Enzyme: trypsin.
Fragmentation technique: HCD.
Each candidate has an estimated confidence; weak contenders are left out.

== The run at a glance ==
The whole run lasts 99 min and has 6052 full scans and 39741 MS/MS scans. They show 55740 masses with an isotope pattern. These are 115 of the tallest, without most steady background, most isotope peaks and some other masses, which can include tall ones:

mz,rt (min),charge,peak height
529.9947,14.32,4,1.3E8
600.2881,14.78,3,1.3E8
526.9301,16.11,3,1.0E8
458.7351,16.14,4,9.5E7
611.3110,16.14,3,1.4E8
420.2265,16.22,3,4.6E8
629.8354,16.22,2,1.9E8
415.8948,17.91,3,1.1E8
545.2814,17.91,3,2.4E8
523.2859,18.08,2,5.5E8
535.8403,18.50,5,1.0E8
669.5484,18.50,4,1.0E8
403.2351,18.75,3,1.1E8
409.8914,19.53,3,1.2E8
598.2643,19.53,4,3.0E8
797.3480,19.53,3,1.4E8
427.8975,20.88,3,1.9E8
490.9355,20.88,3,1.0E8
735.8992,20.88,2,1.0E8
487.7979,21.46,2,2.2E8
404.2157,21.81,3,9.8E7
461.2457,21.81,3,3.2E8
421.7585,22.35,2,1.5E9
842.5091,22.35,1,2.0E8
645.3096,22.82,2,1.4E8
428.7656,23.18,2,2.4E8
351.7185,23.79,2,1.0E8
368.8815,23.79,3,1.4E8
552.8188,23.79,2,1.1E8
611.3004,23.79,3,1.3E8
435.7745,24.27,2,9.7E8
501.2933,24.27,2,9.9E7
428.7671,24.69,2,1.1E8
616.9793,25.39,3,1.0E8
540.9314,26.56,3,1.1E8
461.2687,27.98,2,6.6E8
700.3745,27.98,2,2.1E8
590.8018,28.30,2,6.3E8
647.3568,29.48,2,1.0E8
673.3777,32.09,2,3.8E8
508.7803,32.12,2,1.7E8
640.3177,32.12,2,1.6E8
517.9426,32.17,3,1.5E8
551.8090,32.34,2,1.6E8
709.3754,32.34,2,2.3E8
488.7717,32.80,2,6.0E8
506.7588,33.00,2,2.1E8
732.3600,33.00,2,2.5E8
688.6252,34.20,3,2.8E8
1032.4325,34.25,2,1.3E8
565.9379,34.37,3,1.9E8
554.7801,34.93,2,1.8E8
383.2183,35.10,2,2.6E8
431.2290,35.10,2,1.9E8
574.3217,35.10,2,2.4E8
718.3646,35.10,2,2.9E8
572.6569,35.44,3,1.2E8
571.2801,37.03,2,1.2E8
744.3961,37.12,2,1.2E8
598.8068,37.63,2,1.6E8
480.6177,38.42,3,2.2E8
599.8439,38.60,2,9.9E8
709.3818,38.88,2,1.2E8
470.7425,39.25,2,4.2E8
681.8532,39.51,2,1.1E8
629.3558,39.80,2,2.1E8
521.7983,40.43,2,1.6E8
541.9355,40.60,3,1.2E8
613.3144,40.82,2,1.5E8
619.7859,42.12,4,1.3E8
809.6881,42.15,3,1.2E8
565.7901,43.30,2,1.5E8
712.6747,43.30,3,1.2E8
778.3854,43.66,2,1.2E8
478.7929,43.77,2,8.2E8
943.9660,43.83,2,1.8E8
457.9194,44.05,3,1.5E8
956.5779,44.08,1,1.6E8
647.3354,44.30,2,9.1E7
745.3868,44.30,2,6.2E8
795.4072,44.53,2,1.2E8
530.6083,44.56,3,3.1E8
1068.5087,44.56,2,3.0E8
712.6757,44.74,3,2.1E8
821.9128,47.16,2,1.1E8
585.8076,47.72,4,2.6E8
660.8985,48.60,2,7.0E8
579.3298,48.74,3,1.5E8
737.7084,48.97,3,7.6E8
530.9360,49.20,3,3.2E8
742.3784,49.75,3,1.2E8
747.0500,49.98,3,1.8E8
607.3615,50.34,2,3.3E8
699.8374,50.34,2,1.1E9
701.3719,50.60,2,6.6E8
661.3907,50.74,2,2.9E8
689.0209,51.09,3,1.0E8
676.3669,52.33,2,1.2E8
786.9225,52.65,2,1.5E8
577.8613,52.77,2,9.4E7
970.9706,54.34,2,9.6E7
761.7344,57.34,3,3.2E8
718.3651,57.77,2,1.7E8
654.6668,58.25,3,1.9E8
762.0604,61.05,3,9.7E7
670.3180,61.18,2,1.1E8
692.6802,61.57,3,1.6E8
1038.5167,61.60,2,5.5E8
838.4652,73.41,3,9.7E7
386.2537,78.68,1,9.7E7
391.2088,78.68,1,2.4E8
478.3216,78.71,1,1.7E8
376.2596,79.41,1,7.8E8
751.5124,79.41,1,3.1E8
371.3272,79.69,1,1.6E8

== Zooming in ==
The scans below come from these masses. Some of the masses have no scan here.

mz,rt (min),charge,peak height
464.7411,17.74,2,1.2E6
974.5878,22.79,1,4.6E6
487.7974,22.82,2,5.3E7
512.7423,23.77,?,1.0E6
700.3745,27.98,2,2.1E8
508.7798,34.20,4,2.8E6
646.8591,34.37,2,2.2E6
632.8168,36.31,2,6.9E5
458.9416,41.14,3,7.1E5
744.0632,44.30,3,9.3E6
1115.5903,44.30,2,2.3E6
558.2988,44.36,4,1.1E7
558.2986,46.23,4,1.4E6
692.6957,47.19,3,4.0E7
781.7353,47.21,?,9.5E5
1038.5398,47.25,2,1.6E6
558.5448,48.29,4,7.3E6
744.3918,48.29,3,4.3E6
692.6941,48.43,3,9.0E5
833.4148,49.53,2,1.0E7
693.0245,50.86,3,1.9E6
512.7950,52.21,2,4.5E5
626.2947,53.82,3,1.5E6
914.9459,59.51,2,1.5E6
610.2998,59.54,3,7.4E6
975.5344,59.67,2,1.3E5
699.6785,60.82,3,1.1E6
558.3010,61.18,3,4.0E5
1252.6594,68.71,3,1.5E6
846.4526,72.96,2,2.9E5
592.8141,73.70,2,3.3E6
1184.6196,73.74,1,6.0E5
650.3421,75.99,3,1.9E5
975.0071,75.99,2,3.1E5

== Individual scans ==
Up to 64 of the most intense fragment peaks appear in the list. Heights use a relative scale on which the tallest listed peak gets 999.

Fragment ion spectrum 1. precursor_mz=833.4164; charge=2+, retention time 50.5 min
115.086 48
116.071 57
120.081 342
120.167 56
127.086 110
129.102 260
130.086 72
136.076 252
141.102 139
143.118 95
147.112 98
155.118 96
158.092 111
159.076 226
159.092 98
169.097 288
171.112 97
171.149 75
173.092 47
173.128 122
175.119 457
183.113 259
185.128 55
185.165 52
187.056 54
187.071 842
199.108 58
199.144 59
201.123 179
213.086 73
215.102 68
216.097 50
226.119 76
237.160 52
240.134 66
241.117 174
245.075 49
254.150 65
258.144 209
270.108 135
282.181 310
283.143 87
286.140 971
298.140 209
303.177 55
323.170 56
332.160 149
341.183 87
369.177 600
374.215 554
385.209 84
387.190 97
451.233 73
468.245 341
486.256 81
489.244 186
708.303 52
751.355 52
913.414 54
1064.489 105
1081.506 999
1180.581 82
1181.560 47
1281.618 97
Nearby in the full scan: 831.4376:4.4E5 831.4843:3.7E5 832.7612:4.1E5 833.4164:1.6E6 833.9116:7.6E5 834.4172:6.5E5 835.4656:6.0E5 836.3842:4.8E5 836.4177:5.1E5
Call: DAVVTVPAYFNDAQR (firm)
Annotation: 1081.506 y9; 286.140 b3; 187.071 b2; 374.215 y3; 175.119 y1; 120.081 imm F; 468.245 b5-18; 169.097 PA internal; 183.113 VT-18 internal; 136.076 imm Y; 159.076 a2; 258.144 a3; 489.244 y4; 201.123 VT internal; 332.160 PAY internal; 141.102 PA-28 internal; 173.128 VT-28 internal; 158.092 y1-17; 1064.489 y9-17; 171.112 AV internal; 1281.618 y11; 143.118 AV-28 internal; 385.209 b4; 1180.581 y10; 486.256 b5; 171.149 VV-28 internal; 199.144 VV internal; 303.177 y2; 913.414 y7; 708.303 PAYFND internal

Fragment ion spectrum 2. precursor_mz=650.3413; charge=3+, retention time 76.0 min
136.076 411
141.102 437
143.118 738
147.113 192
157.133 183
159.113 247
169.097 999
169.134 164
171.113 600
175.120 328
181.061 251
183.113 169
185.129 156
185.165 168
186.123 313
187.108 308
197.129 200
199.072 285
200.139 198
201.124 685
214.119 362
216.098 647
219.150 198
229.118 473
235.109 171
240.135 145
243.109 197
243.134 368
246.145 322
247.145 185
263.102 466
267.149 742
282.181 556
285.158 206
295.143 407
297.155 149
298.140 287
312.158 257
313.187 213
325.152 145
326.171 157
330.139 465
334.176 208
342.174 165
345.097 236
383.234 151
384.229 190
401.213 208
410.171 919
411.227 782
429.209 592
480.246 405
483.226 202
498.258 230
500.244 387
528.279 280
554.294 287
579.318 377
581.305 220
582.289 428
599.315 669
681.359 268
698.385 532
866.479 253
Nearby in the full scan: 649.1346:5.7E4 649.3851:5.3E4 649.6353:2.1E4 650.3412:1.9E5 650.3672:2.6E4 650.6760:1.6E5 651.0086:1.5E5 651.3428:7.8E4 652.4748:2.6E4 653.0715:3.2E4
Call: AVSQNVVPALESVFFDLN (good)
Annotation: 410.171 FFD internal; 411.227 PALE internal; 143.118 a2; 599.315 b6; 171.113 b2; 429.209 VSQN internal; 282.181 PAL internal; 698.385 b7; 229.118 y2-17; 330.139 SQN internal; 582.289 b6-17; 500.244 b5; 246.145 y2; 681.359 b7-17; 866.479 b9; 498.258 PALES internal; 581.305 b6-18; 313.187 NVV internal; 334.176 SVF internal; 240.135 b3-18

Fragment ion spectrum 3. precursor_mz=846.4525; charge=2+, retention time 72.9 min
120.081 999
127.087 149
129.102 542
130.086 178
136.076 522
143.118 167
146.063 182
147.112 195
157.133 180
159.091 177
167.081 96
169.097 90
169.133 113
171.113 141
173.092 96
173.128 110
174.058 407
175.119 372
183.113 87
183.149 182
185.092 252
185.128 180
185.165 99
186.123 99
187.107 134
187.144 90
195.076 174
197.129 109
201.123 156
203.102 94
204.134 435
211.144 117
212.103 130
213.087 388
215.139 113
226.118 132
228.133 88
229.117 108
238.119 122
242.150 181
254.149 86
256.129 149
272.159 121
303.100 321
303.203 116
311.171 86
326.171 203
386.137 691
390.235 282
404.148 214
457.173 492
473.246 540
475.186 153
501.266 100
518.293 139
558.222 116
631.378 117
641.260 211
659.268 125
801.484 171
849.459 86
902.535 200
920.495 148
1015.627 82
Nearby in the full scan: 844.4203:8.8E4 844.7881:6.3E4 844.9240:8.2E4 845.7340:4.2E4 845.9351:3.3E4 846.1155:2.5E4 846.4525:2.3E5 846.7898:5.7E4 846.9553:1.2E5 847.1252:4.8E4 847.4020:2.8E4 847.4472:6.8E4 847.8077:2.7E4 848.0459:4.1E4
Call: [Acetyl]-METATTLTGLLQSVGK (good)
Annotation: 386.137 b3-18; 129.102 y1-18; 457.173 b4-18; 204.134 y2; 174.058 b1; 303.100 b2; 390.235 y4; 404.148 b3; 902.535 y9; 147.112 y1; 146.063 a1; 130.086 y1-17; 801.484 y8; 475.186 b4; 518.293 y5; 187.107 y2-17; 659.268 b6-18; 272.159 LTG internal; 631.378 y6; 303.203 y3; 558.222 b5-18; 501.266 y5-17; 186.123 y2-18; 254.149 LTG-18 internal

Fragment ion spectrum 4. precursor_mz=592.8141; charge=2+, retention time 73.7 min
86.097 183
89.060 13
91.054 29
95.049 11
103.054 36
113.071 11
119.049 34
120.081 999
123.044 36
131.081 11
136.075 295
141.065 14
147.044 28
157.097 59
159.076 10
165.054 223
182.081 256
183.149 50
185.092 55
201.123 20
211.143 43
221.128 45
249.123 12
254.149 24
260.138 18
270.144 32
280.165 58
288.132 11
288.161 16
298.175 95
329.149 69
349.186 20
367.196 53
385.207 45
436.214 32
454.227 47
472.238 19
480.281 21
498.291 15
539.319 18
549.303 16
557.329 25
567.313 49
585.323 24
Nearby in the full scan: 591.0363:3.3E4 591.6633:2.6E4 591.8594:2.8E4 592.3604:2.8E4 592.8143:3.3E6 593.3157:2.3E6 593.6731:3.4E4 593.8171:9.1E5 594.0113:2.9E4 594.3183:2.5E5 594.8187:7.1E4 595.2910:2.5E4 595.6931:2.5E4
Call: SPLSSILGTFY (firm)
Annotation: 120.081 imm F; 136.075 imm Y; 182.081 y1; 86.097 imm L/I; 298.175 b3; 329.149 y2; 157.097 a2; 280.165 b3-18; 185.092 b2; 367.196 b4-18; 183.149 PL-28 internal; 567.313 b6-18; 454.227 b5-18; 221.128 TF-28 internal; 385.207 b4; 211.143 PL internal; 557.329 a6; 585.323 b6; 201.123 LS internal; 472.238 b5; 498.291 PLSSI internal; 141.065 GT-18 internal; 249.123 TF internal; 131.081 GT-28 internal; 159.076 GT internal

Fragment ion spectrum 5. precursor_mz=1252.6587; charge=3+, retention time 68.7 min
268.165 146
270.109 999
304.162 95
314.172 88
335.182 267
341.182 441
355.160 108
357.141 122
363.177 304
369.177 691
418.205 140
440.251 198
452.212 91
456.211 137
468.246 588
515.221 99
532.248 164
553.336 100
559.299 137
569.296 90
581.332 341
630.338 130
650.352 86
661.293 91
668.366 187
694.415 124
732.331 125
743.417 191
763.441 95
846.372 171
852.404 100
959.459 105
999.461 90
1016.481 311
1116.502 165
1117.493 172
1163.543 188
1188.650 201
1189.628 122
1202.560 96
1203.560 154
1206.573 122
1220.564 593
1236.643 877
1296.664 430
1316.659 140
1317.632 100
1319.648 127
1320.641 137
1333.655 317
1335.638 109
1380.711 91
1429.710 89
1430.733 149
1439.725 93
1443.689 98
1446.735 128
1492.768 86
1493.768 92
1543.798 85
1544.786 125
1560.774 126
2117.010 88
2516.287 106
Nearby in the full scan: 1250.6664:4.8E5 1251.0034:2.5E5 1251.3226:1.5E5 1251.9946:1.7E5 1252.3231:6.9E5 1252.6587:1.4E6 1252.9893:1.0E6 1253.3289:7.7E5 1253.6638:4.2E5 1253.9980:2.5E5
Call: LSPGDVVIIPAGHPVAVSASSNLNLLAFGINAENNQ[Deamidated]R (good)
Annotation: 1016.481 y9; 1163.543 y10; 668.366 b7; 846.372 y7; 532.248 y4; 418.205 y3; 732.331 y6; 959.459 y8; 515.221 y4-17; 304.162 y2; 763.441 b8-18; 661.293 y5; 452.212 b5-18; 569.296 b6; 999.461 y9-17; 2117.010 y20-17; 650.352 b7-18

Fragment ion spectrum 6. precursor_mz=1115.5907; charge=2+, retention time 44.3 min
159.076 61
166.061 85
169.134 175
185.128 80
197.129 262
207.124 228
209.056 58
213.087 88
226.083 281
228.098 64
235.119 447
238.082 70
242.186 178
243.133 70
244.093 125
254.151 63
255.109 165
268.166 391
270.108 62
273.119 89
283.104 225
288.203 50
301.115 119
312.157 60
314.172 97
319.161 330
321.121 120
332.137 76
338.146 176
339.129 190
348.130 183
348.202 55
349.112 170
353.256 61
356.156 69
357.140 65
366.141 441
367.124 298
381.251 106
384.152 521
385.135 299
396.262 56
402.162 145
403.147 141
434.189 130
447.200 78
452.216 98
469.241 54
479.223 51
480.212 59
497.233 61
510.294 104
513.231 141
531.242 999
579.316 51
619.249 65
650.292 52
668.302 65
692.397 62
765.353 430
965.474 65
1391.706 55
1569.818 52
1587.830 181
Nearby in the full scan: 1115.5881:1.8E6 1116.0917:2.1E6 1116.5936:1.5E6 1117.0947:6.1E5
Call: ENGTLKPVAIELSLPHPDGDK (firm)
Annotation: 531.242 y5; 384.152 b4-18; 235.119 PH internal; 765.353 y7; 268.166 PVA internal; 319.161 y3; 385.135 b4-17; 226.083 b2-18; 197.129 PV internal; 207.124 PH-28 internal; 283.104 b3-18; 1587.830 y15; 242.186 LK internal; 169.134 PV-28 internal; 402.162 b4; 513.231 y5-18; 434.189 y4; 244.093 b2; 301.115 b3; 381.251 PVAI internal; 510.294 PVAIE internal; 314.172 AIE internal; 273.119 a3; 213.087 PD internal; 185.128 AI internal; 447.200 PHPD internal; 243.133 IE internal; 668.302 y6; 619.249 PHPDGD internal; 965.474 y9; 270.108 PDG internal; 497.233 b5-18; 159.076 GT internal; 396.262 KPVA internal; 348.202 LPH internal; 1391.706 y13; 1569.818 y15-18; 650.292 y6-18

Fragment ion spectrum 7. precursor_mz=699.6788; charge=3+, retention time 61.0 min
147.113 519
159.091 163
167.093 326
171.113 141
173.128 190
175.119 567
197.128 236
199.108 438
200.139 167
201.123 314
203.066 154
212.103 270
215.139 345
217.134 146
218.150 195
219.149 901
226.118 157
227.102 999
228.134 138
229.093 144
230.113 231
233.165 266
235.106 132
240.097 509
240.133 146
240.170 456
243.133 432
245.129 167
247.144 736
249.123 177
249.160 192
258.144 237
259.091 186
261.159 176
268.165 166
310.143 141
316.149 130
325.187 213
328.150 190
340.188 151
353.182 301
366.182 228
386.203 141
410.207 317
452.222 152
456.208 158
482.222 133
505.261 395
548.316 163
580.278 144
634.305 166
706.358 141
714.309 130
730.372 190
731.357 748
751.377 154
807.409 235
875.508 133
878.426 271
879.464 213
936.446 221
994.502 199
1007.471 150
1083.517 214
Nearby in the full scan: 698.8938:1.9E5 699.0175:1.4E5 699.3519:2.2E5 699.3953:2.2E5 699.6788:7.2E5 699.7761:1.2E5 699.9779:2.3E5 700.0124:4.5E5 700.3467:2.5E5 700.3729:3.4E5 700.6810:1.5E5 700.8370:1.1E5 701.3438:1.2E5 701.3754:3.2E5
Call: VFYLGGNPEIEFPETQEK (firm)
Annotation: 219.149 a2; 731.357 y6; 247.144 b2; 147.113 y1; 505.261 y4; 410.207 b3; 878.426 y7; 258.144 y2-18; 366.182 y6^2; 328.150 PET internal; 634.305 y5; 456.208 PETQ internal; 751.377 b7; 340.188 PEI internal; 1007.471 y8; 229.093 GGN internal; 386.203 y3-18; 228.134 LGG internal

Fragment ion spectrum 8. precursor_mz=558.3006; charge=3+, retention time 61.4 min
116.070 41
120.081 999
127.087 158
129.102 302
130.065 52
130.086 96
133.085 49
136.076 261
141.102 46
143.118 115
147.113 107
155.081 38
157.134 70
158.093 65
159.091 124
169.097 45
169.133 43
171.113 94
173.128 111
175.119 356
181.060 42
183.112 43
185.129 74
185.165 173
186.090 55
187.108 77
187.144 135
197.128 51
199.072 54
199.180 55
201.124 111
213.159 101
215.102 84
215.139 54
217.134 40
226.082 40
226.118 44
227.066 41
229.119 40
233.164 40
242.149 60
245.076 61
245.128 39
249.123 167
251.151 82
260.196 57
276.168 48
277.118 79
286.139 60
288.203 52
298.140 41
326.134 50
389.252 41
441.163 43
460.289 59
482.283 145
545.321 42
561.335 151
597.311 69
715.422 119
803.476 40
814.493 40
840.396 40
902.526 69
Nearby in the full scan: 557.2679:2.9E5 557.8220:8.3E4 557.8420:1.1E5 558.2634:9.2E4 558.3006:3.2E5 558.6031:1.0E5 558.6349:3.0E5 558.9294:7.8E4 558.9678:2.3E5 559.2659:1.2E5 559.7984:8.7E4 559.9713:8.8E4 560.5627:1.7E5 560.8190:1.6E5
Call: EDVDVAVAAAK[Carbamyl]TALTR (tentative)
Annotation: 175.119 y1; 561.335 y5; 158.093 y1-17; 245.076 b2; 460.289 y4; 326.134 b3-18; 276.168 y2; 441.163 b4-18; 227.066 b2-18; 389.252 y3; 803.476 y7

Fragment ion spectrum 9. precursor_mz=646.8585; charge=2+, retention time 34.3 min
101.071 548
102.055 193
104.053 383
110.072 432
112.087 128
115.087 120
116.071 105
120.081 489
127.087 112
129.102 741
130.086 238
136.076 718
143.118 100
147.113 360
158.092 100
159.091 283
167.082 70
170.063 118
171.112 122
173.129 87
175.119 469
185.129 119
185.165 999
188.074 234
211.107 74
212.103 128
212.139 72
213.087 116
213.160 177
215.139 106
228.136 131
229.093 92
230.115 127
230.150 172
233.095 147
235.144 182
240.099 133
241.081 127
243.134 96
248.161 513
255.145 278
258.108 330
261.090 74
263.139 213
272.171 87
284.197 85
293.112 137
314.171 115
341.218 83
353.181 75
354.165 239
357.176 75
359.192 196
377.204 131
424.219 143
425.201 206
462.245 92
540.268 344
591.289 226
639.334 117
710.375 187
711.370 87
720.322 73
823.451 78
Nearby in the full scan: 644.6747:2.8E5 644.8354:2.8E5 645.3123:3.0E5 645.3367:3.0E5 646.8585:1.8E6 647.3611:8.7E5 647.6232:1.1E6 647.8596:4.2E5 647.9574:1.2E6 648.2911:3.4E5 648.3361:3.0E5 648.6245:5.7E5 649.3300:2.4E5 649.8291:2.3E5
Call: LVQEIAVYETK (firm)
Annotation: 185.165 a2; 129.102 y1-18; 136.076 imm Y; 101.071 imm Q; 248.161 y2; 147.113 y1; 540.268 y4; 130.086 y1-17; 359.192 y3-18; 102.055 imm E; 710.375 y6; 213.160 b2; 230.150 y2-18; 377.204 y3; 639.334 y5; 314.171 EIA internal; 284.197 IAV internal; 341.218 b3; 823.451 y7; 357.176 VQE internal

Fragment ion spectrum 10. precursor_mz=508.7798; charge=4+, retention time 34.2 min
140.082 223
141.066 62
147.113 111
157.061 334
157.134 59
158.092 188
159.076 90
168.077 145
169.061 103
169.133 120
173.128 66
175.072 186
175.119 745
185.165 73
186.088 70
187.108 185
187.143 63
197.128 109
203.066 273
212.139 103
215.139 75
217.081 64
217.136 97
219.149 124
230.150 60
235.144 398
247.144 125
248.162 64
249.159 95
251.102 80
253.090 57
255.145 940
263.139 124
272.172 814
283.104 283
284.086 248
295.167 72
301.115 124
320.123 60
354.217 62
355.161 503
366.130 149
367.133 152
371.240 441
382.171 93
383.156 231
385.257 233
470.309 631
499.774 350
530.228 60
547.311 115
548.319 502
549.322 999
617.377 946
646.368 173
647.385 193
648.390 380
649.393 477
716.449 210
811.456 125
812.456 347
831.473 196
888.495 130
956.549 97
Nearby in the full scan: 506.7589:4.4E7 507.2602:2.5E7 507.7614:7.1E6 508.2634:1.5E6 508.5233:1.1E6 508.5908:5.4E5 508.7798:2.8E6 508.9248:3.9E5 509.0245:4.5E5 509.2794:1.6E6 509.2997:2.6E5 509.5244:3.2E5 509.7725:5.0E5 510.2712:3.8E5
Call: SAIMTTAYVHDNTIKPLR picked at isotope +1 (speculative) or SALMTTAYVHDNTIKPLR picked at isotope +1 (speculative)
Leucine and isoleucine cannot be told apart here.
Annotation for the first candidate: 175.119 y1; 385.257 y3; 158.092 y1-17; 547.311 y9^2; 956.549 y8; 159.076 b2; 141.066 b2-18

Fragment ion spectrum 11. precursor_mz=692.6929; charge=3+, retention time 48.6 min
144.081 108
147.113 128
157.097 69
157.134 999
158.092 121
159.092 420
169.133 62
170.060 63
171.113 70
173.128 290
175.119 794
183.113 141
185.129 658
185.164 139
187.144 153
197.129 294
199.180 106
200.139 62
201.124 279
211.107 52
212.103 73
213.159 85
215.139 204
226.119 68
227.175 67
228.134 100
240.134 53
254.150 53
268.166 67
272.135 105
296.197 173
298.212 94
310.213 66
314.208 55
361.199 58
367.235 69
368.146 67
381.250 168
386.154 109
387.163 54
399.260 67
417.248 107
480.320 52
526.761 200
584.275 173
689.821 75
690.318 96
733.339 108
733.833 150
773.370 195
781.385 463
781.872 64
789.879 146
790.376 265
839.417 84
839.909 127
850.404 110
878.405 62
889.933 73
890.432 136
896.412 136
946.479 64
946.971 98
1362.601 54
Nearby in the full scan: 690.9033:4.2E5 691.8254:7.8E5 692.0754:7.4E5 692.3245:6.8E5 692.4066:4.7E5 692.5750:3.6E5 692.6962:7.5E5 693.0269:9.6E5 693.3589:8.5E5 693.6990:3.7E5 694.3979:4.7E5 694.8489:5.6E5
Call: AILTVLSPNDRNSYDLER (firm)
Annotation: 157.134 a2; 175.119 y1; 185.129 b2; 197.129 LT-18 internal; 173.128 TV-28 internal; 201.124 TV internal; 790.376 y13^2+i; 215.139 LT internal; 526.761 y8^2; 296.197 LTV-18 internal; 584.275 y9^2; 381.250 b4-18; 187.144 LT-28 internal; 789.879 y13^2; 183.113 TV-18 internal; 185.164 VL-28 internal; 890.432 y15^2+i; 896.412 y7; 158.092 y1-17; 733.339 y12^2; 417.248 y3; 199.180 IL-28 internal; 272.135 DR internal; 690.318 y11^2+i; 298.212 b3; 213.159 VL internal; 839.417 y14^2; 689.821 y11^2; 212.103 PN internal; 889.933 y15^2; 227.175 IL internal; 399.260 b4; 946.479 y16^2; 878.405 y7-18; 314.208 LTV internal; 480.320 b5-18

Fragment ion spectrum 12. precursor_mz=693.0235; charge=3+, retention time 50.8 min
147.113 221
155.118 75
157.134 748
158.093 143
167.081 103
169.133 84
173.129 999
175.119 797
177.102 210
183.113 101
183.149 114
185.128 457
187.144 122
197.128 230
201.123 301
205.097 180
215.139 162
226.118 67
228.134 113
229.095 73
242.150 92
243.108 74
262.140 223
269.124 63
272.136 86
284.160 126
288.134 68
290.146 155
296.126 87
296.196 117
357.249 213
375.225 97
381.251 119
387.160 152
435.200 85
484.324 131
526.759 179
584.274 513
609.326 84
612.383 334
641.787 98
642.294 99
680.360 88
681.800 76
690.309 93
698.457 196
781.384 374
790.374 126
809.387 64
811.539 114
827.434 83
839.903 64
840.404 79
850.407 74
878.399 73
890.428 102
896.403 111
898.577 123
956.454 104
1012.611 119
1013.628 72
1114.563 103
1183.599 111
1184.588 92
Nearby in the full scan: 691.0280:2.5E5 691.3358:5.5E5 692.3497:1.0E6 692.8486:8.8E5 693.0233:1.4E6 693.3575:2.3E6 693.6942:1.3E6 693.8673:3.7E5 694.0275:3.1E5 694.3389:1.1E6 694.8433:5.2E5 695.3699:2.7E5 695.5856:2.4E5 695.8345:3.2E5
Relative to scan 11, this peptide measures about 0.99 Da heavier. The peaks in common include that scan's b2, y1, y7, y8^2 and y9^2. Shifted by that mass, divided by the ion's charge: scan 11's y11^2 to 690.309, y13^2 to 790.374, y14^2 to 839.903, y15^2 to 890.428.
Call: AILTVLSPN[Deamidated]DRNSYDLER (firm)
Annotation: 175.119 y1; 157.134 a2; 584.274 y9^2; 185.128 b2; 526.759 y8^2; 387.160 N[Deamidated]DR internal; 158.093 y1-17; 790.374 y13^2; 381.251 b4-18; 896.403 y7; 890.428 y15^2; 642.294 y10^2+i; 641.787 y10^2; 690.309 y11^2; 840.404 y14^2+i; 681.800 y11-17^2; 878.399 y7-18; 839.903 y14^2

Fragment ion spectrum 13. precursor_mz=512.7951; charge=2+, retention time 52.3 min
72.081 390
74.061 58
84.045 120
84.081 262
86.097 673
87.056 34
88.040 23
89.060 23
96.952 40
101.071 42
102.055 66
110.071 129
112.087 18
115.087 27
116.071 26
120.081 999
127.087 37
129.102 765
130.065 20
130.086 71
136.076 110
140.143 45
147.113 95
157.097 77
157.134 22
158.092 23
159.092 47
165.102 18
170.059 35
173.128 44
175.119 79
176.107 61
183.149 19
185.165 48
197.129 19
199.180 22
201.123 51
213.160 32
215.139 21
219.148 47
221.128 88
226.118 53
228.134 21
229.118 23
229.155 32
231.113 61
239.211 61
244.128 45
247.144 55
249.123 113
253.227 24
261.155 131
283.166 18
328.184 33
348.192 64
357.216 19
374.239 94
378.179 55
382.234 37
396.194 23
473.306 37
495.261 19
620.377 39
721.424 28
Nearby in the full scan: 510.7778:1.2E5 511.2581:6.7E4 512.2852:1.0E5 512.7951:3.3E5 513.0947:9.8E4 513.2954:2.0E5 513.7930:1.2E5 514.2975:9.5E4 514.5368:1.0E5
Call: GVFTFVLNK (firm)
Annotation: 120.081 imm F; 129.102 a2; 86.097 imm L/I; 72.081 imm V; 84.081 imm K-17; 261.155 y2; 249.123 FT internal; 147.113 y1; 374.239 y3; 221.128 FT-28 internal; 157.097 b2; 130.086 y1-17; 348.192 VFT internal; 231.113 FT-18 internal; 74.061 imm T; 378.179 FTF-18 internal; 247.144 VF internal; 185.165 VL-28 internal; 219.148 VF-28 internal; 244.128 y2-17; 620.377 y5; 473.306 y4; 87.056 imm N; 213.160 VL internal; 721.424 y6; 396.194 FTF internal; 228.134 LN internal; 357.216 y3-17; 495.261 VFTF internal

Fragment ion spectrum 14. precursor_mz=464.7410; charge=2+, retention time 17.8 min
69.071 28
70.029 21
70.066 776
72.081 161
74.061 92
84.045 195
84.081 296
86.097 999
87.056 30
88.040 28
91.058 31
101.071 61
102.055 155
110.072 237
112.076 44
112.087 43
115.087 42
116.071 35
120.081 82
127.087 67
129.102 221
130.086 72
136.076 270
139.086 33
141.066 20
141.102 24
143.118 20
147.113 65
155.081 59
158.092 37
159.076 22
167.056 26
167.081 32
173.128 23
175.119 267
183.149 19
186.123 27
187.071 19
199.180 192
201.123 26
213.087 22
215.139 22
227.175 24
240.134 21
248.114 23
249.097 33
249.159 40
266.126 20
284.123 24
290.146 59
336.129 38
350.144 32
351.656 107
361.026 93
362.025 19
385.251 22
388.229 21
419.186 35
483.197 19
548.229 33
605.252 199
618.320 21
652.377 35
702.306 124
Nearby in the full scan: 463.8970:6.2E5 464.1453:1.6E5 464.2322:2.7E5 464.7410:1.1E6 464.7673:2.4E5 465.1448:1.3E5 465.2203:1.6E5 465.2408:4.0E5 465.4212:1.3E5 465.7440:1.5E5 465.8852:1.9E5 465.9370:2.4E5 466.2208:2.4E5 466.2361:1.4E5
Call: LIPGEEDR (firm)
Annotation: 86.097 imm L/I; 70.066 imm P; 175.119 y1; 605.252 y5; 84.045 imm E-18; 199.180 a2; 102.055 imm E; 702.306 y6; 351.656 y6^2; 127.087 PG-28 internal; 290.146 y2; 155.081 PG internal; 112.087 imm R-17; 158.092 y1-17; 419.186 y3; 548.229 y4; 88.040 imm D; 227.175 b2; 284.123 PGE internal; 159.076 GE-28 internal; 187.071 GE internal

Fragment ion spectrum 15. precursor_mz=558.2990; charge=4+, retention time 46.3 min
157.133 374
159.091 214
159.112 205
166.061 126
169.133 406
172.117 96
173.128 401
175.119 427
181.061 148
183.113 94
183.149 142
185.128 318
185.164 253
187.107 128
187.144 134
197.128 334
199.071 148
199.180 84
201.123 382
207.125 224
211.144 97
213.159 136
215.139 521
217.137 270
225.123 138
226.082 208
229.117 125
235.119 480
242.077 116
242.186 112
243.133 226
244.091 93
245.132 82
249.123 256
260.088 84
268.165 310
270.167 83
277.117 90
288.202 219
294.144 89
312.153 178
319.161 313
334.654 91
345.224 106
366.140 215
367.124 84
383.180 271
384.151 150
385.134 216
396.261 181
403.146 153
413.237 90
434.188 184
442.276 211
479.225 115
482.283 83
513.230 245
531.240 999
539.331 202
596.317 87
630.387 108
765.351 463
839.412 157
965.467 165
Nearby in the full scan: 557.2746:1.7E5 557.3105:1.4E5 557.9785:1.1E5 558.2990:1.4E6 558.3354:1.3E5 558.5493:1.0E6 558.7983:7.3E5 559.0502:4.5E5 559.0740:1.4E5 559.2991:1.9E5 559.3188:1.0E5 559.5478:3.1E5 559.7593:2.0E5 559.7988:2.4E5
The same neutral mass as scan 6, at another charge, but 2 min later. Recurring here: scan 6's b2, y3, y4, y5, y7 and y9.
Call: ENGTLKPVAIELSLPHPDGDK (good)
Annotation: 531.240 y5; 765.351 y7; 319.161 y3; 268.165 PVA internal; 383.180 y7^2; 513.230 y5-18; 385.134 b4-17; 226.082 b2-18; 434.188 y4; 396.261 KPVA internal; 965.467 y9; 384.151 b4-18; 244.091 b2; 334.654 y6^2; 413.237 VAIE internal

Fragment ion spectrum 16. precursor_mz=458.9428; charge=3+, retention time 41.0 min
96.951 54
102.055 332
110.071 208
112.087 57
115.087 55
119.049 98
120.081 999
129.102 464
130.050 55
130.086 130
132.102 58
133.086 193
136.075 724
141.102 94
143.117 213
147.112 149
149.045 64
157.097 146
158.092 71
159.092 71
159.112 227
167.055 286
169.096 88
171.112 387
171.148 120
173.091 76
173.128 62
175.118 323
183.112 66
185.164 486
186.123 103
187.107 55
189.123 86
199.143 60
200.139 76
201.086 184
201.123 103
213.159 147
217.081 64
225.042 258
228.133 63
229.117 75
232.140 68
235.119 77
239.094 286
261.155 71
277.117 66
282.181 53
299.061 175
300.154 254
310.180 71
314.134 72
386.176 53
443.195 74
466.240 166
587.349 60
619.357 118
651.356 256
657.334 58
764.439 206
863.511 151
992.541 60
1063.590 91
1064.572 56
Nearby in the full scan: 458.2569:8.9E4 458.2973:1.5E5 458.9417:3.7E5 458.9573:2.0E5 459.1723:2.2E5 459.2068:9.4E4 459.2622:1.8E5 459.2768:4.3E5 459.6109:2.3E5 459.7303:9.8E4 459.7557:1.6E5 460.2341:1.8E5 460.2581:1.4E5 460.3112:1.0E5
Call: IVVAEVIK[Carbamidomethyl]AYGR (good)
Annotation: 136.075 imm Y; 185.164 a2; 102.055 imm E; 175.118 y1; 651.356 y5; 300.154 VAE internal; 764.439 y6; 466.240 y4; 863.511 y7; 213.159 b2; 1063.590 y9; 158.092 y1-17; 232.140 y2; 992.541 y8; 112.087 imm R-17

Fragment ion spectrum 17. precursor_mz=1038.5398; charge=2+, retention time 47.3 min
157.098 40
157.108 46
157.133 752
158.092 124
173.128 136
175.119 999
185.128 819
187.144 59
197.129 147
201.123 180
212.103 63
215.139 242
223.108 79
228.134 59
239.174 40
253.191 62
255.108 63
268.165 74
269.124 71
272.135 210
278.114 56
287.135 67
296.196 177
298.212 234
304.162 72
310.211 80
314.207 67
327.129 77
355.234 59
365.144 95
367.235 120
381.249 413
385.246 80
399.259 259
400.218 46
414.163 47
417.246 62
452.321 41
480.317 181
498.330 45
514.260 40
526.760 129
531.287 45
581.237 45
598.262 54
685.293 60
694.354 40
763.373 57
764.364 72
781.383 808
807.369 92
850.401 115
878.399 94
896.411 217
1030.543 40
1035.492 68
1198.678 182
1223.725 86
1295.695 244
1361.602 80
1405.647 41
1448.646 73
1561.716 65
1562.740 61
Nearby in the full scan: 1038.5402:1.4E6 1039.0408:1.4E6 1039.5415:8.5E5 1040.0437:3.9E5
Same neutral mass as scan 11, in a different charge state. The peaks in common include that scan's b2, b3, b4, y1, y3 and y7.
Call: AILTVLSPNDRNSYDLER (good)
Annotation: 175.119 y1; 185.128 b2; 157.133 a2; 381.249 b4-18; 399.259 b4; 215.139 LT internal; 298.212 b3; 896.411 y7; 272.135 DR internal; 480.317 b5-18; 201.123 TV internal; 296.196 LTV-18 internal; 197.129 LT-18 internal; 173.128 TV-28 internal; 158.092 y1-17; 365.144 NSY internal; 878.399 y7-18; 1361.602 y11-17; 327.129 PND internal; 1448.646 y12-17; 304.162 y2; 764.364 y6-18; 1035.492 y8-17; 314.207 LTV internal; 287.135 y2-17; 1561.716 y13-17; 212.103 PN internal; 417.246 y3; 187.144 LT-28 internal; 414.163 SPND internal; 400.218 y3-17; 157.108 y1-18; 498.330 b5; 514.260 y4-18

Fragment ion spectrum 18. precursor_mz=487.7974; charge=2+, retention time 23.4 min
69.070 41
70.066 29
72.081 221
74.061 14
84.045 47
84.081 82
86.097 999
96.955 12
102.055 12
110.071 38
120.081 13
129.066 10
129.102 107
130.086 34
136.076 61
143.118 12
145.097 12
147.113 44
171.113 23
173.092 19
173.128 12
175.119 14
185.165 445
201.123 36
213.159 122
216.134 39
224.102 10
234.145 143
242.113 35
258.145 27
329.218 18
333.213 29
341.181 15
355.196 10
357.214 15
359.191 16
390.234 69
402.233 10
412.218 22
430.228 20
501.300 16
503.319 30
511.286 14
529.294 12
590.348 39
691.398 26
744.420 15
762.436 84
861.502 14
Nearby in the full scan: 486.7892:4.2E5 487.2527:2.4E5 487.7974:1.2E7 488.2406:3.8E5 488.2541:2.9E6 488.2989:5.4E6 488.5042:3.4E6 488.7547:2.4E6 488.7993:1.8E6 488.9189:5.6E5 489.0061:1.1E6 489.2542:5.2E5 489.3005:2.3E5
Call: IVATSLGVSK (firm)
Annotation: 86.097 imm L/I; 185.165 a2; 72.081 imm V; 234.145 y2; 213.159 b2; 129.102 y1-18; 762.436 y8; 84.081 imm K-17; 390.234 y4; 147.113 y1; 590.348 y6; 216.134 y2-18; 201.123 SL internal; 130.086 y1-17; 503.319 y5; 333.213 y3; 258.145 SLG internal; 691.398 y7; 171.113 VA internal; 173.092 AT internal; 359.191 VATS internal; 744.420 y8-18; 357.214 SLGV internal; 861.502 y9; 74.061 imm T; 173.128 SL-28 internal; 143.118 VA-28 internal; 145.097 AT-28 internal

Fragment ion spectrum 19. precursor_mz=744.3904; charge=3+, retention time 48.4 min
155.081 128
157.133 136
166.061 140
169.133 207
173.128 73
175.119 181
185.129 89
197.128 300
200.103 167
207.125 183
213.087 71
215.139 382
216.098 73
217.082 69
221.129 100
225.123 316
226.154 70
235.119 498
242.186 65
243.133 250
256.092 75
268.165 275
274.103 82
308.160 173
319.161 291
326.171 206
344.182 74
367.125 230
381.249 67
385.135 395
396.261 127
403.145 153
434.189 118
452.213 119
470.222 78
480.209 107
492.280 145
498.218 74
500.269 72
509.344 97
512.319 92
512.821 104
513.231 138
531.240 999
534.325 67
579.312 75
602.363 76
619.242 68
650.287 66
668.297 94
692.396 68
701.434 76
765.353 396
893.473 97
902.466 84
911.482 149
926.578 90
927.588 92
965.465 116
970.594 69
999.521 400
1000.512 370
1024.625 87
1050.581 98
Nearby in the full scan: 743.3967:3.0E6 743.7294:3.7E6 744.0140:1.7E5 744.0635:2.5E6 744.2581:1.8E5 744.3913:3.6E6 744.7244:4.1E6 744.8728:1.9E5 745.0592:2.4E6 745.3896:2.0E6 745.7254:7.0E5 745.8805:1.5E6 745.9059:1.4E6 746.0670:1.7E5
Relative to scan 15, this peptide measures about 0.98 Da heavier. Recurring here: that scan's y3, y4, y5, y7 and y9.
Call: EN[Deamidated]GTLKPVAIELSLPHPDGDK (good)
Annotation: 531.240 y5; 765.353 y7; 385.135 b4-18; 319.161 y3; 268.165 PVA internal; 403.145 b4; 911.482 b9; 513.231 y5-18; 396.261 KPVA internal; 434.189 y4; 965.465 y9; 893.473 b9-18; 668.297 y6; 274.103 a3; 498.218 b5-18; 217.082 a2; 619.242 PHPDGD internal; 381.249 PVAI internal; 650.287 y6-18

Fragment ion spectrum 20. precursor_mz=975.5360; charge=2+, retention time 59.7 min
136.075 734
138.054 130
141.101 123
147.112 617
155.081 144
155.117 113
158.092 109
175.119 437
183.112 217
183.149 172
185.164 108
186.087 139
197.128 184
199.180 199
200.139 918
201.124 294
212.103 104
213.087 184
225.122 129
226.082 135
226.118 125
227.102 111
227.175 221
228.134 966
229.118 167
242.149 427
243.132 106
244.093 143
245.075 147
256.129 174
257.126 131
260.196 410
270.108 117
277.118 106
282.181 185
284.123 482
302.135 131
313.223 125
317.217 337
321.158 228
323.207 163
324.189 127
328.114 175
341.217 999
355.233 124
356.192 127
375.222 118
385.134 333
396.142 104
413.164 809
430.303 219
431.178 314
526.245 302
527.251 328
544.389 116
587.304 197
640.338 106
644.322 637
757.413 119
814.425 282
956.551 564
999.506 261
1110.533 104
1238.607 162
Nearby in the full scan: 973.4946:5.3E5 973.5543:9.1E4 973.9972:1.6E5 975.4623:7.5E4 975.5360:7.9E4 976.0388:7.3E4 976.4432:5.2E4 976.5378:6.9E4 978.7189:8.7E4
Call: NLLLQIQQGQGIGPDDIK (firm)
Annotation: 341.217 b3; 228.134 b2; 200.139 a2; 644.322 y6; 147.112 y1; 260.196 y2; 385.134 GPDD internal; 814.425 y8; 999.506 y10; 587.304 y5; 328.114 PDD internal; 323.207 b3-18; 1238.607 y12-17; 324.189 b3-17; 356.192 GQGI internal; 313.223 a3; 355.233 LLQ internal; 757.413 y7; 375.222 y3; 270.108 GPD internal; 1110.533 y11-17

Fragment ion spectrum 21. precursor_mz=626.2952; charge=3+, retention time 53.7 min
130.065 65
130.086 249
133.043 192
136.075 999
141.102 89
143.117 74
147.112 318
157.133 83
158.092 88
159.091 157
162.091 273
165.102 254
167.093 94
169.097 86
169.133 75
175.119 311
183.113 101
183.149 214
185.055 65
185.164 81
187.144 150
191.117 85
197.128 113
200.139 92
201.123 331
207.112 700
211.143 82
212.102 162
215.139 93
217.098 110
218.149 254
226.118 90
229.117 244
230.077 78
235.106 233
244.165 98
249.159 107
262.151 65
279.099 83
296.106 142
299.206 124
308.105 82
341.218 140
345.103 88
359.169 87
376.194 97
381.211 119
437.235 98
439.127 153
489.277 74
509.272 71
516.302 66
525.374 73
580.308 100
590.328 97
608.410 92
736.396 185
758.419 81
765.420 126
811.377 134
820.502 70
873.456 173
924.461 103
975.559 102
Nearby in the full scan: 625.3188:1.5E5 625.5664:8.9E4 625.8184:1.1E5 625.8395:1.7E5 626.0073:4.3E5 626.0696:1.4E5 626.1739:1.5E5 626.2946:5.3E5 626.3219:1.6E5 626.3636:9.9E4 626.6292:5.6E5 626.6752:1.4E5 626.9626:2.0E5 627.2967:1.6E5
Call: FSFC[Carbamidomethyl]YDALHGVAGAYAK (firm)
Annotation: 136.075 imm Y; 207.112 a2; 201.123 y2-17; 147.112 y1; 218.149 y2; 130.086 y1-17; 235.106 b2; 133.043 imm C(cam); 736.396 y8; 873.456 y9; 439.127 C[Carbamidomethyl]YD internal; 381.211 y3; 217.098 b2-18; 580.308 y6; 437.235 y9^2; 200.139 y2-18; 279.099 YD internal; 308.105 FC[Carbamidomethyl] internal; 509.272 y5

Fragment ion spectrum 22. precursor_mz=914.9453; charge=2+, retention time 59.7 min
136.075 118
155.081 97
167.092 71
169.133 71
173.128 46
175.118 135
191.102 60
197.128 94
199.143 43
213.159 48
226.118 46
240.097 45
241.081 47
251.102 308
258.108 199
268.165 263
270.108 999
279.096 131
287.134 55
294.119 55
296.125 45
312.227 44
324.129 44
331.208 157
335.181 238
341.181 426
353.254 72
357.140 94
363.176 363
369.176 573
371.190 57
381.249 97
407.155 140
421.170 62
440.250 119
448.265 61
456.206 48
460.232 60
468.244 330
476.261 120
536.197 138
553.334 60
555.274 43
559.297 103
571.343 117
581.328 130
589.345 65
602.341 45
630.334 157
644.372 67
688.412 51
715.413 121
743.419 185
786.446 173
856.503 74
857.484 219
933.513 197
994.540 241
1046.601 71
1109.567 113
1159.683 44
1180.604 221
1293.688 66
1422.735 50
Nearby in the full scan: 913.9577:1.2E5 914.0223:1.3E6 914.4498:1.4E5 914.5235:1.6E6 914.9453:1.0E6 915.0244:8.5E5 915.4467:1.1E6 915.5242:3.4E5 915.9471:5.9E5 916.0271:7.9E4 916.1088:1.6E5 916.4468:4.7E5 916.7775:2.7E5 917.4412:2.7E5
Call: DYQEIADHAAAALEGVR (firm)
Annotation: 251.102 a2; 994.540 y10; 1180.604 y12; 857.484 y9; 786.446 y8; 331.208 y3; 407.155 b3; 536.197 b4; 175.118 y1; 279.096 b2; 715.413 y7; 136.075 imm Y; 1109.567 y11; 644.372 y6; 1293.688 y13; 421.170 YQE internal; 371.190 QEI internal; 1422.735 y14; 324.129 ADH internal

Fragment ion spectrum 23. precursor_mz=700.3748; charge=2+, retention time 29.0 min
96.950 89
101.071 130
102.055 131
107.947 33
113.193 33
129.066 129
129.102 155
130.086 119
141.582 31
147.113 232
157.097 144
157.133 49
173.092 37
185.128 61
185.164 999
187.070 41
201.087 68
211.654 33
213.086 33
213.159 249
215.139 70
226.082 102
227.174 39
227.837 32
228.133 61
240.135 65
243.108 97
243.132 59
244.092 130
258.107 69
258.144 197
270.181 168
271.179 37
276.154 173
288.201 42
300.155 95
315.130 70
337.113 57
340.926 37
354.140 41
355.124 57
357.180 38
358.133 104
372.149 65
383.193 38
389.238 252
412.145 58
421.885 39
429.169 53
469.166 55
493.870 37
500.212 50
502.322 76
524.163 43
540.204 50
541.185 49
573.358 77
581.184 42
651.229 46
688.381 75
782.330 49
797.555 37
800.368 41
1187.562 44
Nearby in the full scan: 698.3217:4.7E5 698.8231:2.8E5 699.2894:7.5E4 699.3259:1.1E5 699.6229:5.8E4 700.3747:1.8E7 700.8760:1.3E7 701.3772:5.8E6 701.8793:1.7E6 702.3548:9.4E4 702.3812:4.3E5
Call: VLGAENQDAILEK (tentative) or IVGAENQDAILEK (tentative)
Different peptides fit this precursor.
Annotation for the first candidate: 185.164 a2; 389.238 y3; 213.159 b2; 147.113 y1; 258.144 y2-18; 276.154 y2; 270.181 b3; 129.102 y1-18; 102.055 imm E; 101.071 imm Q; 244.092 EN internal; 129.066 GA internal; 130.086 y1-17; 358.133 NQD internal; 226.082 EN-18 internal; 243.108 NQ internal; 300.155 DAI internal; 573.358 y5; 502.322 y4; 688.381 y6; 215.139 LE-28 internal; 315.130 AEN internal; 258.107 GAE internal; 201.087 AE internal; 372.149 ENQ internal; 185.128 AI internal; 243.132 LE internal; 429.169 NQDA internal; 157.133 AI-28 internal; 187.070 DA internal; 354.140 ENQ-18 internal; 227.174 IL internal; 173.092 AE-28 internal

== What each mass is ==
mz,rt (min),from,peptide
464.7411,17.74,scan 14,LIPGEEDR
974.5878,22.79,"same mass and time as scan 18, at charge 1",IVATSLGVSK
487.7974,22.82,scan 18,IVATSLGVSK
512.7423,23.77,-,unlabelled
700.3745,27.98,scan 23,VLGAENQDAILEK (only a guess)
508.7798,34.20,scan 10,SAIMTTAYVHDNTIKPLR picked at isotope +1 (only a guess)
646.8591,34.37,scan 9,LVQEIAVYETK
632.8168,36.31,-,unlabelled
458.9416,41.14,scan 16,IVVAEVIK[Carbamidomethyl]AYGR
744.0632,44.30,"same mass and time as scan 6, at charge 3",ENGTLKPVAIELSLPHPDGDK
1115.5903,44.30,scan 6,ENGTLKPVAIELSLPHPDGDK
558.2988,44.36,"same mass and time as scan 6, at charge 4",ENGTLKPVAIELSLPHPDGDK
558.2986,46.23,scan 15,ENGTLKPVAIELSLPHPDGDK
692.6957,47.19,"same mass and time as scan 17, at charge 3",AILTVLSPNDRNSYDLER
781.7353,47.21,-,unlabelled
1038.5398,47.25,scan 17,AILTVLSPNDRNSYDLER
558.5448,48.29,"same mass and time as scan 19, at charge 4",EN[Deamidated]GTLKPVAIELSLPHPDGDK
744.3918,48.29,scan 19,EN[Deamidated]GTLKPVAIELSLPHPDGDK
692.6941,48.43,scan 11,AILTVLSPNDRNSYDLER
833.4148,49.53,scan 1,DAVVTVPAYFNDAQR
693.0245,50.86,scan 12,AILTVLSPN[Deamidated]DRNSYDLER
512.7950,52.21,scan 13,GVFTFVLNK
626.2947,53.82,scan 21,FSFC[Carbamidomethyl]YDALHGVAGAYAK
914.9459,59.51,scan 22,DYQEIADHAAAALEGVR
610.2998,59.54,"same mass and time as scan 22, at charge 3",DYQEIADHAAAALEGVR
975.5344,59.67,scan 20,NLLLQIQQGQGIGPDDIK
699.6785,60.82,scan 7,VFYLGGNPEIEFPETQEK
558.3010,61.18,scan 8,EDVDVAVAAAK[Carbamyl]TALTR (only a guess)
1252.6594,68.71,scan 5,LSPGDVVIIPAGHPVAVSASSNLNLLAFGINAENNQ[Deamidated]R
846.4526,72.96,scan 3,[Acetyl]-METATTLTGLLQSVGK
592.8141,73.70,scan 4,SPLSSILGTFY
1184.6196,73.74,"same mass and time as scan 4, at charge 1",SPLSSILGTFY
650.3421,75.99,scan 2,AVSQNVVPALESVFFDLN
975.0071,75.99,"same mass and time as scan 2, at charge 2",AVSQNVVPALESVFFDLN